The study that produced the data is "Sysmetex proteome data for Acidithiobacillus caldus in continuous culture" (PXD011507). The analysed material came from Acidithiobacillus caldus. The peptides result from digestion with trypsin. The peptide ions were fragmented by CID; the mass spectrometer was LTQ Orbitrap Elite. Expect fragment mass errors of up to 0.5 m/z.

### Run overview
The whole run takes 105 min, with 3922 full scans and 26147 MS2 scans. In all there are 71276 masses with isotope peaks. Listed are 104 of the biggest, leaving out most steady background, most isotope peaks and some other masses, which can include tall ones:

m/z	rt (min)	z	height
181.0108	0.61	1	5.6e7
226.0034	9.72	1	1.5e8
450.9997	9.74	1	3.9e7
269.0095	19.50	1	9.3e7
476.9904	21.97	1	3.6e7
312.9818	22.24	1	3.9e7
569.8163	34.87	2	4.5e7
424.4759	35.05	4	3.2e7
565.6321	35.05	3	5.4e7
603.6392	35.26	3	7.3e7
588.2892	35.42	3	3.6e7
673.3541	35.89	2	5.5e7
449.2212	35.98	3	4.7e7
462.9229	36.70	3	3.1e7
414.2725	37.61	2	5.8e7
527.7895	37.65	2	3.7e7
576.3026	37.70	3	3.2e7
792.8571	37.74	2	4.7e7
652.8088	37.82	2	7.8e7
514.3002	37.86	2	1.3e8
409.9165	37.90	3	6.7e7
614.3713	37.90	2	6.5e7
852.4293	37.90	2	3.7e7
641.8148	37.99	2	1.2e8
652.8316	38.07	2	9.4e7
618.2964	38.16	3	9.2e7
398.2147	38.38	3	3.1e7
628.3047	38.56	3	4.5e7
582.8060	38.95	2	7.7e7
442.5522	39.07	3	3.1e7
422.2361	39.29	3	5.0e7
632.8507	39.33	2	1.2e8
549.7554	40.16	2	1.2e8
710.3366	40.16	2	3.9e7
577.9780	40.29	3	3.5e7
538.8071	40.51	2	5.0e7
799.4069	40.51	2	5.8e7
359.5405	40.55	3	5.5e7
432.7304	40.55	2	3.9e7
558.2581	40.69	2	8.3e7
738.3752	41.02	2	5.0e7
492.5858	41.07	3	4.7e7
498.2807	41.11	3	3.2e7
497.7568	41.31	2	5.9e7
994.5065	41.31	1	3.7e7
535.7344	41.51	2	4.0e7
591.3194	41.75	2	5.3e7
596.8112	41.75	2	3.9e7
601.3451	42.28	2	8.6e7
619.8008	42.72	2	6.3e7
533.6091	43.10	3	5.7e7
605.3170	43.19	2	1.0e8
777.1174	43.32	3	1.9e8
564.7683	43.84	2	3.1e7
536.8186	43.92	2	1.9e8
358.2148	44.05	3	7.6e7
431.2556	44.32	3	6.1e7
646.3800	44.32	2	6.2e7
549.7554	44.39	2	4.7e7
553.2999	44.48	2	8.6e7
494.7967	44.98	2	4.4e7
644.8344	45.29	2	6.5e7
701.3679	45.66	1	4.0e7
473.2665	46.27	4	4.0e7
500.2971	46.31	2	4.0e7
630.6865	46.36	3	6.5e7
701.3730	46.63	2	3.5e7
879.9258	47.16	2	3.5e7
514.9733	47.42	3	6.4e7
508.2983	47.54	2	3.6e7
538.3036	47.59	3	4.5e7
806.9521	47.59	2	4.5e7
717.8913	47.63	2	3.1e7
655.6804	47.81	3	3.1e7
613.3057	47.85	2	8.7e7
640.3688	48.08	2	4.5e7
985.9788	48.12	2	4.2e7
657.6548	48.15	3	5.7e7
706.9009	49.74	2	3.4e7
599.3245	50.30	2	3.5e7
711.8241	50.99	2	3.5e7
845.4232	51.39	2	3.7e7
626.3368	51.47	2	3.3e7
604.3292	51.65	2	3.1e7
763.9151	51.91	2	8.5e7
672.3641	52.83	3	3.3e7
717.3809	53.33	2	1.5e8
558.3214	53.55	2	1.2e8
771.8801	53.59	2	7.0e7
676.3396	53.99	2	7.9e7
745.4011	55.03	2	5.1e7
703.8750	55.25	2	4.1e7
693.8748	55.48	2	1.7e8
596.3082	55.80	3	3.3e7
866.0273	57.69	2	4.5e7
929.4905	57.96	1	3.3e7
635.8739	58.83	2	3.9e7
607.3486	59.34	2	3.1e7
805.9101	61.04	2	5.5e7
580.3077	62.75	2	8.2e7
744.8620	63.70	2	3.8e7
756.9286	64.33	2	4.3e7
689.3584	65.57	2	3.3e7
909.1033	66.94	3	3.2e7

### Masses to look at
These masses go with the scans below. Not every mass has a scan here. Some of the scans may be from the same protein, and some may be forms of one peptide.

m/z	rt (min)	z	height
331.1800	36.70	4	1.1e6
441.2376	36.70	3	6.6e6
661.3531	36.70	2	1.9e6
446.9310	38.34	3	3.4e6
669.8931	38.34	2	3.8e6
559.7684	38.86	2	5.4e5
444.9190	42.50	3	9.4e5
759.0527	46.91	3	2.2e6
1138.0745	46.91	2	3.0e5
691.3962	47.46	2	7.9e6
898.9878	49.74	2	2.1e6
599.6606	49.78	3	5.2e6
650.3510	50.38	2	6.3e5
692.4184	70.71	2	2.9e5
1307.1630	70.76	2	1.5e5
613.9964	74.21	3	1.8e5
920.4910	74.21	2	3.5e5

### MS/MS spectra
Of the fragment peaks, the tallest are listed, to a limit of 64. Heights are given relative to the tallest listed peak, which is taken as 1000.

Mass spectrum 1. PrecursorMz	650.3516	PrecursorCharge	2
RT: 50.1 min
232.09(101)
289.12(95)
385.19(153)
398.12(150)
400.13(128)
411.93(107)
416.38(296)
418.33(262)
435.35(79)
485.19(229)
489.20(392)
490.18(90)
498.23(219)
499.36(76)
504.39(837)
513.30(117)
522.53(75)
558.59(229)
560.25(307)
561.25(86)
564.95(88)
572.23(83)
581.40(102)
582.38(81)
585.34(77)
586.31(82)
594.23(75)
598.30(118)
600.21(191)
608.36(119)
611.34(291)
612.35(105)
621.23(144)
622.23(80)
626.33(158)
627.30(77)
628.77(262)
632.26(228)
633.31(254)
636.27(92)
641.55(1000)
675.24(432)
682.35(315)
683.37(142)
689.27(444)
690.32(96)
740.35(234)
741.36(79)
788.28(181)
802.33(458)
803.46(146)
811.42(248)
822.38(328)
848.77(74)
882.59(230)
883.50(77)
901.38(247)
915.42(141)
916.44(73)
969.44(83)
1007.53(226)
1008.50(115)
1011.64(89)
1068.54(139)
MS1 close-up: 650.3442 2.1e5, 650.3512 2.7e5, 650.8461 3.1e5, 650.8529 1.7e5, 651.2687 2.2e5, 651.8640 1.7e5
Fragment ions: 289.12 = y2, 385.19 = b4, 400.13 = y3-H2O, 489.20 = y4, 490.18 = y4 iso1, 498.23 = b5, 499.36 = b5 iso1, 560.25 = y5, 561.25 = y5 iso1, 611.34 = b6, 612.35 = b6 iso1, 641.55 = prec-H2O 2+, 689.27 = y6, 690.32 = y6 iso1, 740.35 = b7, 741.36 = b7 iso1, 802.33 = y7, 803.46 = y7 iso1, 811.42 = b8, 882.59 = b9, 883.50 = b9 iso1, 915.42 = y8, 916.44 = y8 iso1, 1011.64 = b10
Suggested sequence: LAAEILEAAENR
Confidence in the match: confident, 99%
From: Small ribosomal subunit protein uS7 (rpsG, A0A1E7YQM9)

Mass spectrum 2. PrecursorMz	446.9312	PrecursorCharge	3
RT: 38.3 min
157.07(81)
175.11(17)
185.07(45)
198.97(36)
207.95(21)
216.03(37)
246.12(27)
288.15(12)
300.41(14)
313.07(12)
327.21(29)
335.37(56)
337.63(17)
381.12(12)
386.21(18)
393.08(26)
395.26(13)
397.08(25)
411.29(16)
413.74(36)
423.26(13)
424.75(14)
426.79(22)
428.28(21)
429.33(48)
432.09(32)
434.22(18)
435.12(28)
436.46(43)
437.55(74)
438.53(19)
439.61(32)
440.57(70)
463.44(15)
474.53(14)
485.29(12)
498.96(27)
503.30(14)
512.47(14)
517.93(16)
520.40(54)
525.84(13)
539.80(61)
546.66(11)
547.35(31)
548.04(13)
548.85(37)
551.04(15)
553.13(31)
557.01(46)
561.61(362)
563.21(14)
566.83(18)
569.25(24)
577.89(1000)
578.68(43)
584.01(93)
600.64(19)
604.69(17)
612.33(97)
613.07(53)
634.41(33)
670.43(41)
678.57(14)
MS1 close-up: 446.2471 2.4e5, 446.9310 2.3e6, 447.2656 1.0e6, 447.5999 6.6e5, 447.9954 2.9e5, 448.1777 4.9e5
Fragment ions: 157.07 = a2, 185.07 = b2, 246.12 = y2, 413.74 = y7 2+, 520.40 = y9 2+, 547.35 = b10 2+, 577.89 = y10 2+, 634.41 = y11 2+, 670.43 = y6
Suggested sequence: AIDNVRPVVEVK
Confidence in the match: confident, 99%
From: Small ribosomal subunit protein uS7 (rpsG, A0A1E7YQM9)

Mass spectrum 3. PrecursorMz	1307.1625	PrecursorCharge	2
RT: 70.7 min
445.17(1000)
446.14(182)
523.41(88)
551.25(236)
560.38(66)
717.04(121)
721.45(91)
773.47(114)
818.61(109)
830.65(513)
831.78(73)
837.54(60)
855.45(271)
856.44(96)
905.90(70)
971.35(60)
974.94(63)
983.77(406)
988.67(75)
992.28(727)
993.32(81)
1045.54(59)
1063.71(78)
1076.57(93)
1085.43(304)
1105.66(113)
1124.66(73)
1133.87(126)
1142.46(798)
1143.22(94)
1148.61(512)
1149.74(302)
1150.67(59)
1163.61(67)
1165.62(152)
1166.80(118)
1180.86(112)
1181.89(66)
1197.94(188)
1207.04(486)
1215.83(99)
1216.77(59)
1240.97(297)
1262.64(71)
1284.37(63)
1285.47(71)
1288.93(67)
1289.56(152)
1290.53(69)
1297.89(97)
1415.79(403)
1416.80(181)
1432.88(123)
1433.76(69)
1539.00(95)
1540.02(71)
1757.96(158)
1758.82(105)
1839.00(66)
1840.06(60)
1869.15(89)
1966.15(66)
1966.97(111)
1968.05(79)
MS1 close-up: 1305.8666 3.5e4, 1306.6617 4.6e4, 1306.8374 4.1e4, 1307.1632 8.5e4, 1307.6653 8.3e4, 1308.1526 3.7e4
Fragment ions: nothing assigned
Suggested sequence: unassigned

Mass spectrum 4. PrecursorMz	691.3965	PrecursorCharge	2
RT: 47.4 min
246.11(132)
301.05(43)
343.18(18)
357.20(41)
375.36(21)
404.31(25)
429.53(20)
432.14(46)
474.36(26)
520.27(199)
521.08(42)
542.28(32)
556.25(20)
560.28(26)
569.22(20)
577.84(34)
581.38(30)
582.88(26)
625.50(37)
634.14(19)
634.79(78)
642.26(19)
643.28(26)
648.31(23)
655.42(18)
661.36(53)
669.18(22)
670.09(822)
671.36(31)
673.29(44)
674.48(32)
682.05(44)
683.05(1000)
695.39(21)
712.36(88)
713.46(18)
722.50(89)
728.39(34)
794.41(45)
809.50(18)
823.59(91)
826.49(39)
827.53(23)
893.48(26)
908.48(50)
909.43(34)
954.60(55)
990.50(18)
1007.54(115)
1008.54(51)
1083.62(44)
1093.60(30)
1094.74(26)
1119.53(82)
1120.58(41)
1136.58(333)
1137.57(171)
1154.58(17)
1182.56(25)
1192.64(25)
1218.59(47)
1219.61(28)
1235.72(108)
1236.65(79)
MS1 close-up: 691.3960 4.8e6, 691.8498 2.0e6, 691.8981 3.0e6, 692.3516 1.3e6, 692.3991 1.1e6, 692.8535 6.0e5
Compared with scan 2, the neutral mass is about 43.01 Da heavier. Shared peaks include scan 2's y2, y9 2+ and y10 2+.
Fragment ions: 246.11 = y2, 343.18 = b3, 357.20 = y3-H2O, 474.36 = y4, 520.27 = y9 2+, 577.84 = y10 2+, 695.39 = b6-NH3, 712.36 = b6, 713.46 = b6 iso1, 826.49 = y7, 827.53 = y7 iso1, 908.48 = b8, 909.43 = b8 iso1, 990.50 = b9-NH3, 1007.54 = b9, 1008.54 = b9 iso1, 1119.53 = b10-NH3, 1120.58 = b10-NH3 iso1, 1136.58 = b10, 1218.59 = b11-NH3, 1219.61 = b11-NH3 iso1, 1235.72 = b11, 1236.65 = b11 iso1
Suggested sequence: (carb)-AIDNVRPVVEVK
Confidence in the match: probable, 90%
From: Small ribosomal subunit protein uS7 (rpsG, A0A1E7YQM9)

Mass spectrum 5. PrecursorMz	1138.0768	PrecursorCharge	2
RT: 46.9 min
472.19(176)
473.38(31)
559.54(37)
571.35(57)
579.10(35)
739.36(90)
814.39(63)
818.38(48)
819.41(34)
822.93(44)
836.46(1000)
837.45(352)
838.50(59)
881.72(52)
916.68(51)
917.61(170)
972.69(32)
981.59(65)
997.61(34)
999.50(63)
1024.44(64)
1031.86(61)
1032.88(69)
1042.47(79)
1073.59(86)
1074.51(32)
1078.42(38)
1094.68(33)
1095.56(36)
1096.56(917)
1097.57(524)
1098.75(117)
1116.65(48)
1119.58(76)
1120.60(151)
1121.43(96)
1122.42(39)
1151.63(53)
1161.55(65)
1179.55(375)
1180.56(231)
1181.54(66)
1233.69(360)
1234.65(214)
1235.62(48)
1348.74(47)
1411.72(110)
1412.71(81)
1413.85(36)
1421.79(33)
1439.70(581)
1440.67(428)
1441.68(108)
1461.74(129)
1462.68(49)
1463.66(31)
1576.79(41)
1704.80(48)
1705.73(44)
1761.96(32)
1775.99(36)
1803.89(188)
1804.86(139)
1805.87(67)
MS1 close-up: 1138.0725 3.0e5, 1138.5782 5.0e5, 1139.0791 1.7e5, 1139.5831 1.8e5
Fragment ions: 472.19 = y4, 473.38 = y4 iso1, 739.36 = y7, 814.39 = b8, 818.38 = y8-H2O, 836.46 = y8, 837.45 = y8 iso1, 999.50 = y9, 1024.44 = b10-H2O, 1042.47 = b10, 1096.56 = y10, 1097.57 = y10 iso1, 1151.63 = a11, 1161.55 = b11-H2O, 1179.55 = b11, 1180.56 = b11 iso1, 1233.69 = y11, 1234.65 = y11 iso1, 1348.74 = y12, 1411.72 = a13, 1421.79 = b13-H2O, 1439.70 = b13, 1440.67 = b13 iso1, 1461.74 = y13, 1462.68 = y13 iso1, 1576.79 = y14, 1761.96 = y16, 1803.89 = b17, 1804.86 = b17 iso1
Suggested sequence: VLTEAGQDLDHPYPPAVPEAR
Confidence in the match: confident, 99%
From: SAM-dependent methyltransferase (BAE27_10145, A0A1E7YLK9)

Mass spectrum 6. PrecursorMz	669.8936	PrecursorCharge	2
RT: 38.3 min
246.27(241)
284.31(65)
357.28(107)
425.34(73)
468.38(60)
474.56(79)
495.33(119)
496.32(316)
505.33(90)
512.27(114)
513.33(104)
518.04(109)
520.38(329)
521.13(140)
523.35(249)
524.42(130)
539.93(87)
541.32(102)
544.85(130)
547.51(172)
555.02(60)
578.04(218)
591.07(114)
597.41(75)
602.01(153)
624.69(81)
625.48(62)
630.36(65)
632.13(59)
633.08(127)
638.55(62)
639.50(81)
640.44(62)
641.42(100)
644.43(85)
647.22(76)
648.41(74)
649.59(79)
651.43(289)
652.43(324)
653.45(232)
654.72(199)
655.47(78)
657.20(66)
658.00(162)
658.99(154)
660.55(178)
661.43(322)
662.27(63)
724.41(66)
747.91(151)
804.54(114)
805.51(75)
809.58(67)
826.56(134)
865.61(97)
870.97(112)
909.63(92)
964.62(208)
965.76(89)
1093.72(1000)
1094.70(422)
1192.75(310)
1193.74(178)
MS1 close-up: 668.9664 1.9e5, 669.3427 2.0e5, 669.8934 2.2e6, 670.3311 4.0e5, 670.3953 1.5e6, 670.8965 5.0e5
Same neutral mass as scan 2, at another charge and at about the same time. Recurring here: that scan's b10 2+, y2, y9 2+ and y10 2+.
Fragment ions: 246.27 = y2, 357.28 = y3-H2O, 495.33 = b5-H2O, 496.32 = b5-NH3, 513.33 = b5, 520.38 = y9 2+, 547.51 = b10 2+, 578.04 = y10 2+, 641.42 = a6, 651.43 = b6-H2O, 652.43 = b6-NH3 or y6-H2O, 809.58 = y7-NH3, 826.56 = y7, 865.61 = b8, 964.62 = b9, 965.76 = b9 iso1, 1093.72 = b10, 1094.70 = b10 iso1, 1192.75 = b11, 1193.74 = b11 iso1
Suggested sequence: AIDNVRPVVEVK
Confidence in the match: confident, 99%
From: Small ribosomal subunit protein uS7 (rpsG, A0A1E7YQM9)

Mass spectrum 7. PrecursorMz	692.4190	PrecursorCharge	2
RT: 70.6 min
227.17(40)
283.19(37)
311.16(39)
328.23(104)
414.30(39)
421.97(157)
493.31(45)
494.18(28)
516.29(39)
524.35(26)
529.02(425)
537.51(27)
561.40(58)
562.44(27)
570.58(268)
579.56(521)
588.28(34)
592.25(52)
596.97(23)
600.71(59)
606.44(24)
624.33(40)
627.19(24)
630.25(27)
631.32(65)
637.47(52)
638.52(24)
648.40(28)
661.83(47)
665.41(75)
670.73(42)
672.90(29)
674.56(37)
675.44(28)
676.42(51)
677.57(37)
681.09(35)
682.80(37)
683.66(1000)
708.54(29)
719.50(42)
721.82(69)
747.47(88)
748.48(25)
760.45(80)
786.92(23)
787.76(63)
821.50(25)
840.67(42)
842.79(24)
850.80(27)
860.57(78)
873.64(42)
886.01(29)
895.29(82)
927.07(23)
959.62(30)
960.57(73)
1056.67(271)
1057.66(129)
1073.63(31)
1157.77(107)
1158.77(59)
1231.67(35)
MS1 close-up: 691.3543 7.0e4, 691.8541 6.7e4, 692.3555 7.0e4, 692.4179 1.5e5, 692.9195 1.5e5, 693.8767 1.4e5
Fragment ions: 227.17 = b2, 328.23 = b3, 414.30 = y4, 421.97 = y8-H2O 2+, 524.35 = b5, 529.02 = y10 2+, 561.40 = y5, 562.44 = y5 iso1, 570.58 = y11-H2O 2+, 579.56 = y11 2+, 637.47 = b6, 638.52 = b6 iso1, 676.42 = y6, 683.66 = prec-H2O 2+, 708.54 = b7, 747.47 = y7, 748.48 = y7 iso1, 860.57 = y8, 959.62 = y9, 1056.67 = y10, 1057.66 = y10 iso1, 1157.77 = y11, 1158.77 = y11 iso1
Suggested sequence: ILTPVLADFPGLK
Confidence in the match: confident, 99%
From: Dihydroorotase (pyrC, A0A1E7YII2)

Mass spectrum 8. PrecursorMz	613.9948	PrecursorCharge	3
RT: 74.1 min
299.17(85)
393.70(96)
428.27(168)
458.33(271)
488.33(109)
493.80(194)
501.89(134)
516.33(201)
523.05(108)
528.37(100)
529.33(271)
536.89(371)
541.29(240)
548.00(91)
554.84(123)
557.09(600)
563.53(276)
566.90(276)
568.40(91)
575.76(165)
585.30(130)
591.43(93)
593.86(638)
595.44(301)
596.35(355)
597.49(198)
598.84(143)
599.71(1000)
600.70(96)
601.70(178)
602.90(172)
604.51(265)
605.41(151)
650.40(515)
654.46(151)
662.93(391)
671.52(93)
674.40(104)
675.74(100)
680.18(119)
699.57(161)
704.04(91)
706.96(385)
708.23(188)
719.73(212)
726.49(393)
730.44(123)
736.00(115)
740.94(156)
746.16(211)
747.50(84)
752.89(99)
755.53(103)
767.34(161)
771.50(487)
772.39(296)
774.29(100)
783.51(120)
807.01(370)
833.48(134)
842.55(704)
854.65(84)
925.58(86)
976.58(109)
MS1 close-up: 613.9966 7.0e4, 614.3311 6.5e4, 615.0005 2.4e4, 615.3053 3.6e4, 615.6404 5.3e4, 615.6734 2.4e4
Fragment ions: 299.17 = b3, 458.33 = y8 2+, 493.80 = y9 2+, 516.33 = y5, 529.33 = y10 2+, 541.29 = b5, 593.86 = y11 2+, 650.40 = y12 2+, 662.93 = b12 2+, 706.96 = y13 2+, 771.50 = y14 2+, 783.51 = b7, 807.01 = y15 2+, 833.48 = b16 2+ or y16-H2O 2+, 842.55 = y16 2+, 925.58 = b9
Suggested sequence: (carb)-LAAEILEAAENRGNAVR
Confidence in the match: probable, 85%
From: Small ribosomal subunit protein uS7 (rpsG, A0A1E7YQM9)

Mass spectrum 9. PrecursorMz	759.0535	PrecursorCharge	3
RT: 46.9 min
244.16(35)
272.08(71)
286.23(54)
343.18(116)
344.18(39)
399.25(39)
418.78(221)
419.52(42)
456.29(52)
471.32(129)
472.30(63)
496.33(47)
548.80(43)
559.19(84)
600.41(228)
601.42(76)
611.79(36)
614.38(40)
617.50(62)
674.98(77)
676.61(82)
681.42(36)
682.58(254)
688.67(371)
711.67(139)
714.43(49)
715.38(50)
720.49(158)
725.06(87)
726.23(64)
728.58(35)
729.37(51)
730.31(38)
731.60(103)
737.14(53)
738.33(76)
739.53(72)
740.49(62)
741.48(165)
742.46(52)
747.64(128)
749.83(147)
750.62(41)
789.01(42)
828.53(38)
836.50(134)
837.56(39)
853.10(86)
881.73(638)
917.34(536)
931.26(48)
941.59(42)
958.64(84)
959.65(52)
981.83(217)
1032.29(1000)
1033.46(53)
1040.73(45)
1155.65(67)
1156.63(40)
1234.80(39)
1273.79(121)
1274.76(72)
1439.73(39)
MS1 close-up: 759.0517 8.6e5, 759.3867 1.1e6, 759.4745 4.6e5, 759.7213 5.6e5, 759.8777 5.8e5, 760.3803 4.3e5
Fragment ions: 418.78 = y8 2+, 496.33 = b5-H2O, 548.80 = y10 2+, 617.50 = y11 2+, 674.98 = y12 2+, 681.42 = b7-H2O, 688.67 = y19 3+, 720.49 = b13 2+, 731.60 = y13 2+, 789.01 = y14 2+, 836.50 = y8, 837.56 = y8 iso1, 853.10 = y15 2+ or b16 2+, 881.73 = y16 2+, 917.34 = y17 2+, 981.83 = y18 2+, 1032.29 = y19 2+, 1439.73 = b13
Suggested sequence: VLTEAGQDLDHPYPPAVPEAR
Confidence in the match: confident, 99%
From: SAM-dependent methyltransferase (BAE27_10145, A0A1E7YLK9)

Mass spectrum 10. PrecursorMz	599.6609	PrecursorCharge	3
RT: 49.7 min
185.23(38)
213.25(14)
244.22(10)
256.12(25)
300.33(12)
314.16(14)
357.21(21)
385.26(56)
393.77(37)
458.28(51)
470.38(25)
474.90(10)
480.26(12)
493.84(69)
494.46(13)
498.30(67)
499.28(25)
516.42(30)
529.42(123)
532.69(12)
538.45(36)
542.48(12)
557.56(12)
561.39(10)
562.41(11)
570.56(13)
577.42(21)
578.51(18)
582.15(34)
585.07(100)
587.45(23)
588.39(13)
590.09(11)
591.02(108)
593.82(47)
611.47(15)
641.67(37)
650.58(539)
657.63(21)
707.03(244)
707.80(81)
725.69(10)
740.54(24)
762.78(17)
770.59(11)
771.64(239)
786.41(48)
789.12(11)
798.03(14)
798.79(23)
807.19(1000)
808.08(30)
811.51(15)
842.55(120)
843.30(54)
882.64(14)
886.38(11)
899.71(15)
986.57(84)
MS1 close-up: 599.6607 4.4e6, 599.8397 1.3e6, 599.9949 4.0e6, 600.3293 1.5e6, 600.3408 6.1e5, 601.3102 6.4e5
Compared with scan 8, this peptide measures about 43.00 Da lighter. Recurring here: scan 8's y8 2+, y9 2+, y10 2+, y12 2+, y13 2+, y14 2+, y15 2+ and y16 2+. Shifted by that mass: that scan's b3 to 256.12, b7 to 740.54.
Fragment ions: 185.23 = b2, 256.12 = b3, 357.21 = a4, 385.26 = b4, 393.77 = y7 2+, 458.28 = y8 2+, 470.38 = a5, 493.84 = y9 2+, 516.42 = y5, 529.42 = y10 2+, 585.07 = y11-H2O 2+, 650.58 = y12 2+, 707.03 = y13 2+, 740.54 = b7, 771.64 = y14 2+, 786.41 = y7, 807.19 = y15 2+, 811.51 = b8, 842.55 = y16 2+, 986.57 = y9
Suggested sequence: LAAEILEAAENRGNAVR
Confidence in the match: confident, 99%
From: Small ribosomal subunit protein uS7 (rpsG, A0A1E7YQM9)

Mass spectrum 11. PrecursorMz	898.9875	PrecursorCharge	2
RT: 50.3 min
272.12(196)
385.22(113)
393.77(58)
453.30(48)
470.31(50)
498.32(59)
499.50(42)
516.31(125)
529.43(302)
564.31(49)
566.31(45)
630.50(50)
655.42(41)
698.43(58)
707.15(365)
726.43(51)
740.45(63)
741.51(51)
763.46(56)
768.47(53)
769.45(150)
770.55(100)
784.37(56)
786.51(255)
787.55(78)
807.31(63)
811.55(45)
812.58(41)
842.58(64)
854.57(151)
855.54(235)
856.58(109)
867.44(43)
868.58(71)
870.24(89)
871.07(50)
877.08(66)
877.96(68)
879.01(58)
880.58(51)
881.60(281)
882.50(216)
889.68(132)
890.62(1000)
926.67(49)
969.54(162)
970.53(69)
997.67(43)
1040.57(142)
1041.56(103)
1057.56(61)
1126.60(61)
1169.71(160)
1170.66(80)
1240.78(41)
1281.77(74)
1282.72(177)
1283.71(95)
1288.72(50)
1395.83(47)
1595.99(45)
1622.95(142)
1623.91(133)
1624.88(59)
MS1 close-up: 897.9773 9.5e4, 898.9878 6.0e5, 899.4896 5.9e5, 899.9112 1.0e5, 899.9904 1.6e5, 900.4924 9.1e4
The same neutral mass as scan 10, in a different charge state. Shared peaks include that scan's b4, b7, b8, y5, y7, y10 2+, y13 2+ and y16 2+.
Fragment ions: 385.22 = b4, 470.31 = a5, 516.31 = y5, 529.43 = y10 2+, 655.42 = y6-NH3, 707.15 = y13 2+, 740.45 = b7, 768.47 = y7-H2O, 769.45 = y7-NH3, 786.51 = y7, 787.55 = y7 iso1, 811.55 = b8, 842.58 = y16 2+, 854.57 = a9, 969.54 = y9-NH3, 970.53 = y9-NH3 iso1, 1040.57 = y10-NH3, 1041.56 = y10-NH3 iso1, 1057.56 = y10, 1282.72 = y12-NH3, 1283.71 = y12-NH3 iso1, 1395.83 = y13-NH3, 1622.95 = b16, 1623.91 = b16 iso1
Suggested sequence: LAAEILEAAENRGNAVR
Confidence in the match: confident, 99%
From: Small ribosomal subunit protein uS7 (rpsG, A0A1E7YQM9)

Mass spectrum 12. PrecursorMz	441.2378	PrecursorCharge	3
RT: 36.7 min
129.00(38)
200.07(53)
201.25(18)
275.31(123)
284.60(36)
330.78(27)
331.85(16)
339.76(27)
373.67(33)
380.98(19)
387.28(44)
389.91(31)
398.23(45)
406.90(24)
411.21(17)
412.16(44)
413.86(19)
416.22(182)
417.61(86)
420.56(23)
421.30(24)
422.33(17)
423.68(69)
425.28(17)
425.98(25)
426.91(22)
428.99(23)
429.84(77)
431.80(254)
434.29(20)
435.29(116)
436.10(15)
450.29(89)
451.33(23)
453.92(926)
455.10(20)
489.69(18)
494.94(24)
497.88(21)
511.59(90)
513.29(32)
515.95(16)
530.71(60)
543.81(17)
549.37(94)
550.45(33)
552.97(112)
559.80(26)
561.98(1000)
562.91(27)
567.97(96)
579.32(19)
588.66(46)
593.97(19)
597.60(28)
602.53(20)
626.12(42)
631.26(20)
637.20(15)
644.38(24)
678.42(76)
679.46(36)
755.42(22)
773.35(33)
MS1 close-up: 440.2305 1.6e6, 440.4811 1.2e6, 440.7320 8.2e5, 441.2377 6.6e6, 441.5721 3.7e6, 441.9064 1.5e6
Fragment ions: 200.07 = b2, 275.31 = y4 2+, 339.76 = y5 2+, 387.28 = b7 2+, 398.23 = b4-H2O, 416.22 = b4, 417.61 = y10 3+, 435.29 = prec-H2O 3+, 450.29 = y3, 451.33 = y3 iso1, 453.92 = y7 2+, 511.59 = y8 2+, 513.29 = b5, 549.37 = y4, 550.45 = y4 iso1, 552.97 = y9-H2O 2+, 561.98 = y9 2+, 644.38 = b6, 678.42 = y5, 679.46 = y5 iso1, 773.35 = b7
Suggested sequence: AKTDPMEVFRK
Confidence in the match: confident, 99%
From: Small ribosomal subunit protein uS7 (rpsG, A0A1E7YQM9)

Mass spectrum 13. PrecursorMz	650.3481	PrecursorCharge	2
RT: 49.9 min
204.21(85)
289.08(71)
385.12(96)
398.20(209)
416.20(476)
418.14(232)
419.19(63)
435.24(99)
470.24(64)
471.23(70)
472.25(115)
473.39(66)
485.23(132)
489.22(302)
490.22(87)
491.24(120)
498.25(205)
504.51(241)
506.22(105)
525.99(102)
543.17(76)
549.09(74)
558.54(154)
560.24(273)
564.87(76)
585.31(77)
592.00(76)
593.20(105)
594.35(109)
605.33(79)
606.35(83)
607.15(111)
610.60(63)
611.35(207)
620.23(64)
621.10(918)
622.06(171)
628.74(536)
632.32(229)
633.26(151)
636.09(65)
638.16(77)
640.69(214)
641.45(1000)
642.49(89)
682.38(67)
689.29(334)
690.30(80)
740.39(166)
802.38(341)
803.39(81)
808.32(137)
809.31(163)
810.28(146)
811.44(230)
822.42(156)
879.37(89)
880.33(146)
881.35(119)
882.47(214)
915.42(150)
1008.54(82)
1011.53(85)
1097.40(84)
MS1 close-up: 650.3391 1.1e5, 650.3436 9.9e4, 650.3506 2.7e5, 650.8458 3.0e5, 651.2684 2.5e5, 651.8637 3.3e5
The same precursor as scan 1 and at about the same time. Recurring here: that scan's b9, b10, y2, y4, y5, y6, y7 and y8.
Fragment ions: 289.08 = y2, 385.12 = b4, 418.14 = y3, 419.19 = y3 iso1, 470.24 = a5, 471.23 = y4-H2O, 489.22 = y4, 490.22 = y4 iso1, 498.25 = b5, 543.17 = y5-NH3, 558.54 = y10 2+, 560.24 = y5, 611.35 = b6, 641.45 = prec-H2O 2+, 689.29 = y6, 690.30 = y6 iso1, 740.39 = b7, 802.38 = y7, 803.39 = y7 iso1, 811.44 = b8, 882.47 = b9, 915.42 = y8, 1011.53 = b10
Suggested sequence: LAAEILEAAENR
Confidence in the match: probable, 90%
From: Small ribosomal subunit protein uS7 (rpsG, A0A1E7YQM9)

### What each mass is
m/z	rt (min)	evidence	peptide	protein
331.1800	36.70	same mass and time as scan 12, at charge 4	AKTDPMEVFRK	rpsG
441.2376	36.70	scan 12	AKTDPMEVFRK	rpsG
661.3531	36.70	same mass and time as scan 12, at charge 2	AKTDPMEVFRK	rpsG
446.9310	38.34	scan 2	AIDNVRPVVEVK	rpsG
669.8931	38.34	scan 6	AIDNVRPVVEVK	rpsG
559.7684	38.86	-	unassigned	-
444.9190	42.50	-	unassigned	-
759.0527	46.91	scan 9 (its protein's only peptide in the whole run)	VLTEAGQDLDHPYPPAVPEAR	SAM-dependent methyltransferase (A0A1E7YLK9) (rests on one peptide)
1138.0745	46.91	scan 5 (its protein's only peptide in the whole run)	VLTEAGQDLDHPYPPAVPEAR	SAM-dependent methyltransferase (A0A1E7YLK9) (rests on one peptide)
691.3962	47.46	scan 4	(carb)-AIDNVRPVVEVK	rpsG
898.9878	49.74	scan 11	LAAEILEAAENRGNAVR	rpsG
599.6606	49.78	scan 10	LAAEILEAAENRGNAVR	rpsG
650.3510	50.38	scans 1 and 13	LAAEILEAAENR	rpsG
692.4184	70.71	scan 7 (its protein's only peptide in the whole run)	ILTPVLADFPGLK	pyrC (rests on one peptide)
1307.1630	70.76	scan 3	unassigned	-
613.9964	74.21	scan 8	(carb)-LAAEILEAAENRGNAVR	rpsG
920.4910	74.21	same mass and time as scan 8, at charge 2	(carb)-LAAEILEAAENRGNAVR	rpsG

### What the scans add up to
- Scans 1, 2, 4, 6, 8, 10, 11, 12 and 13: 4 peptides of Small ribosomal subunit protein uS7 (rpsG, A0A1E7YQM9). These scans cover residues 54-76 and 120-136 of its 156 residues.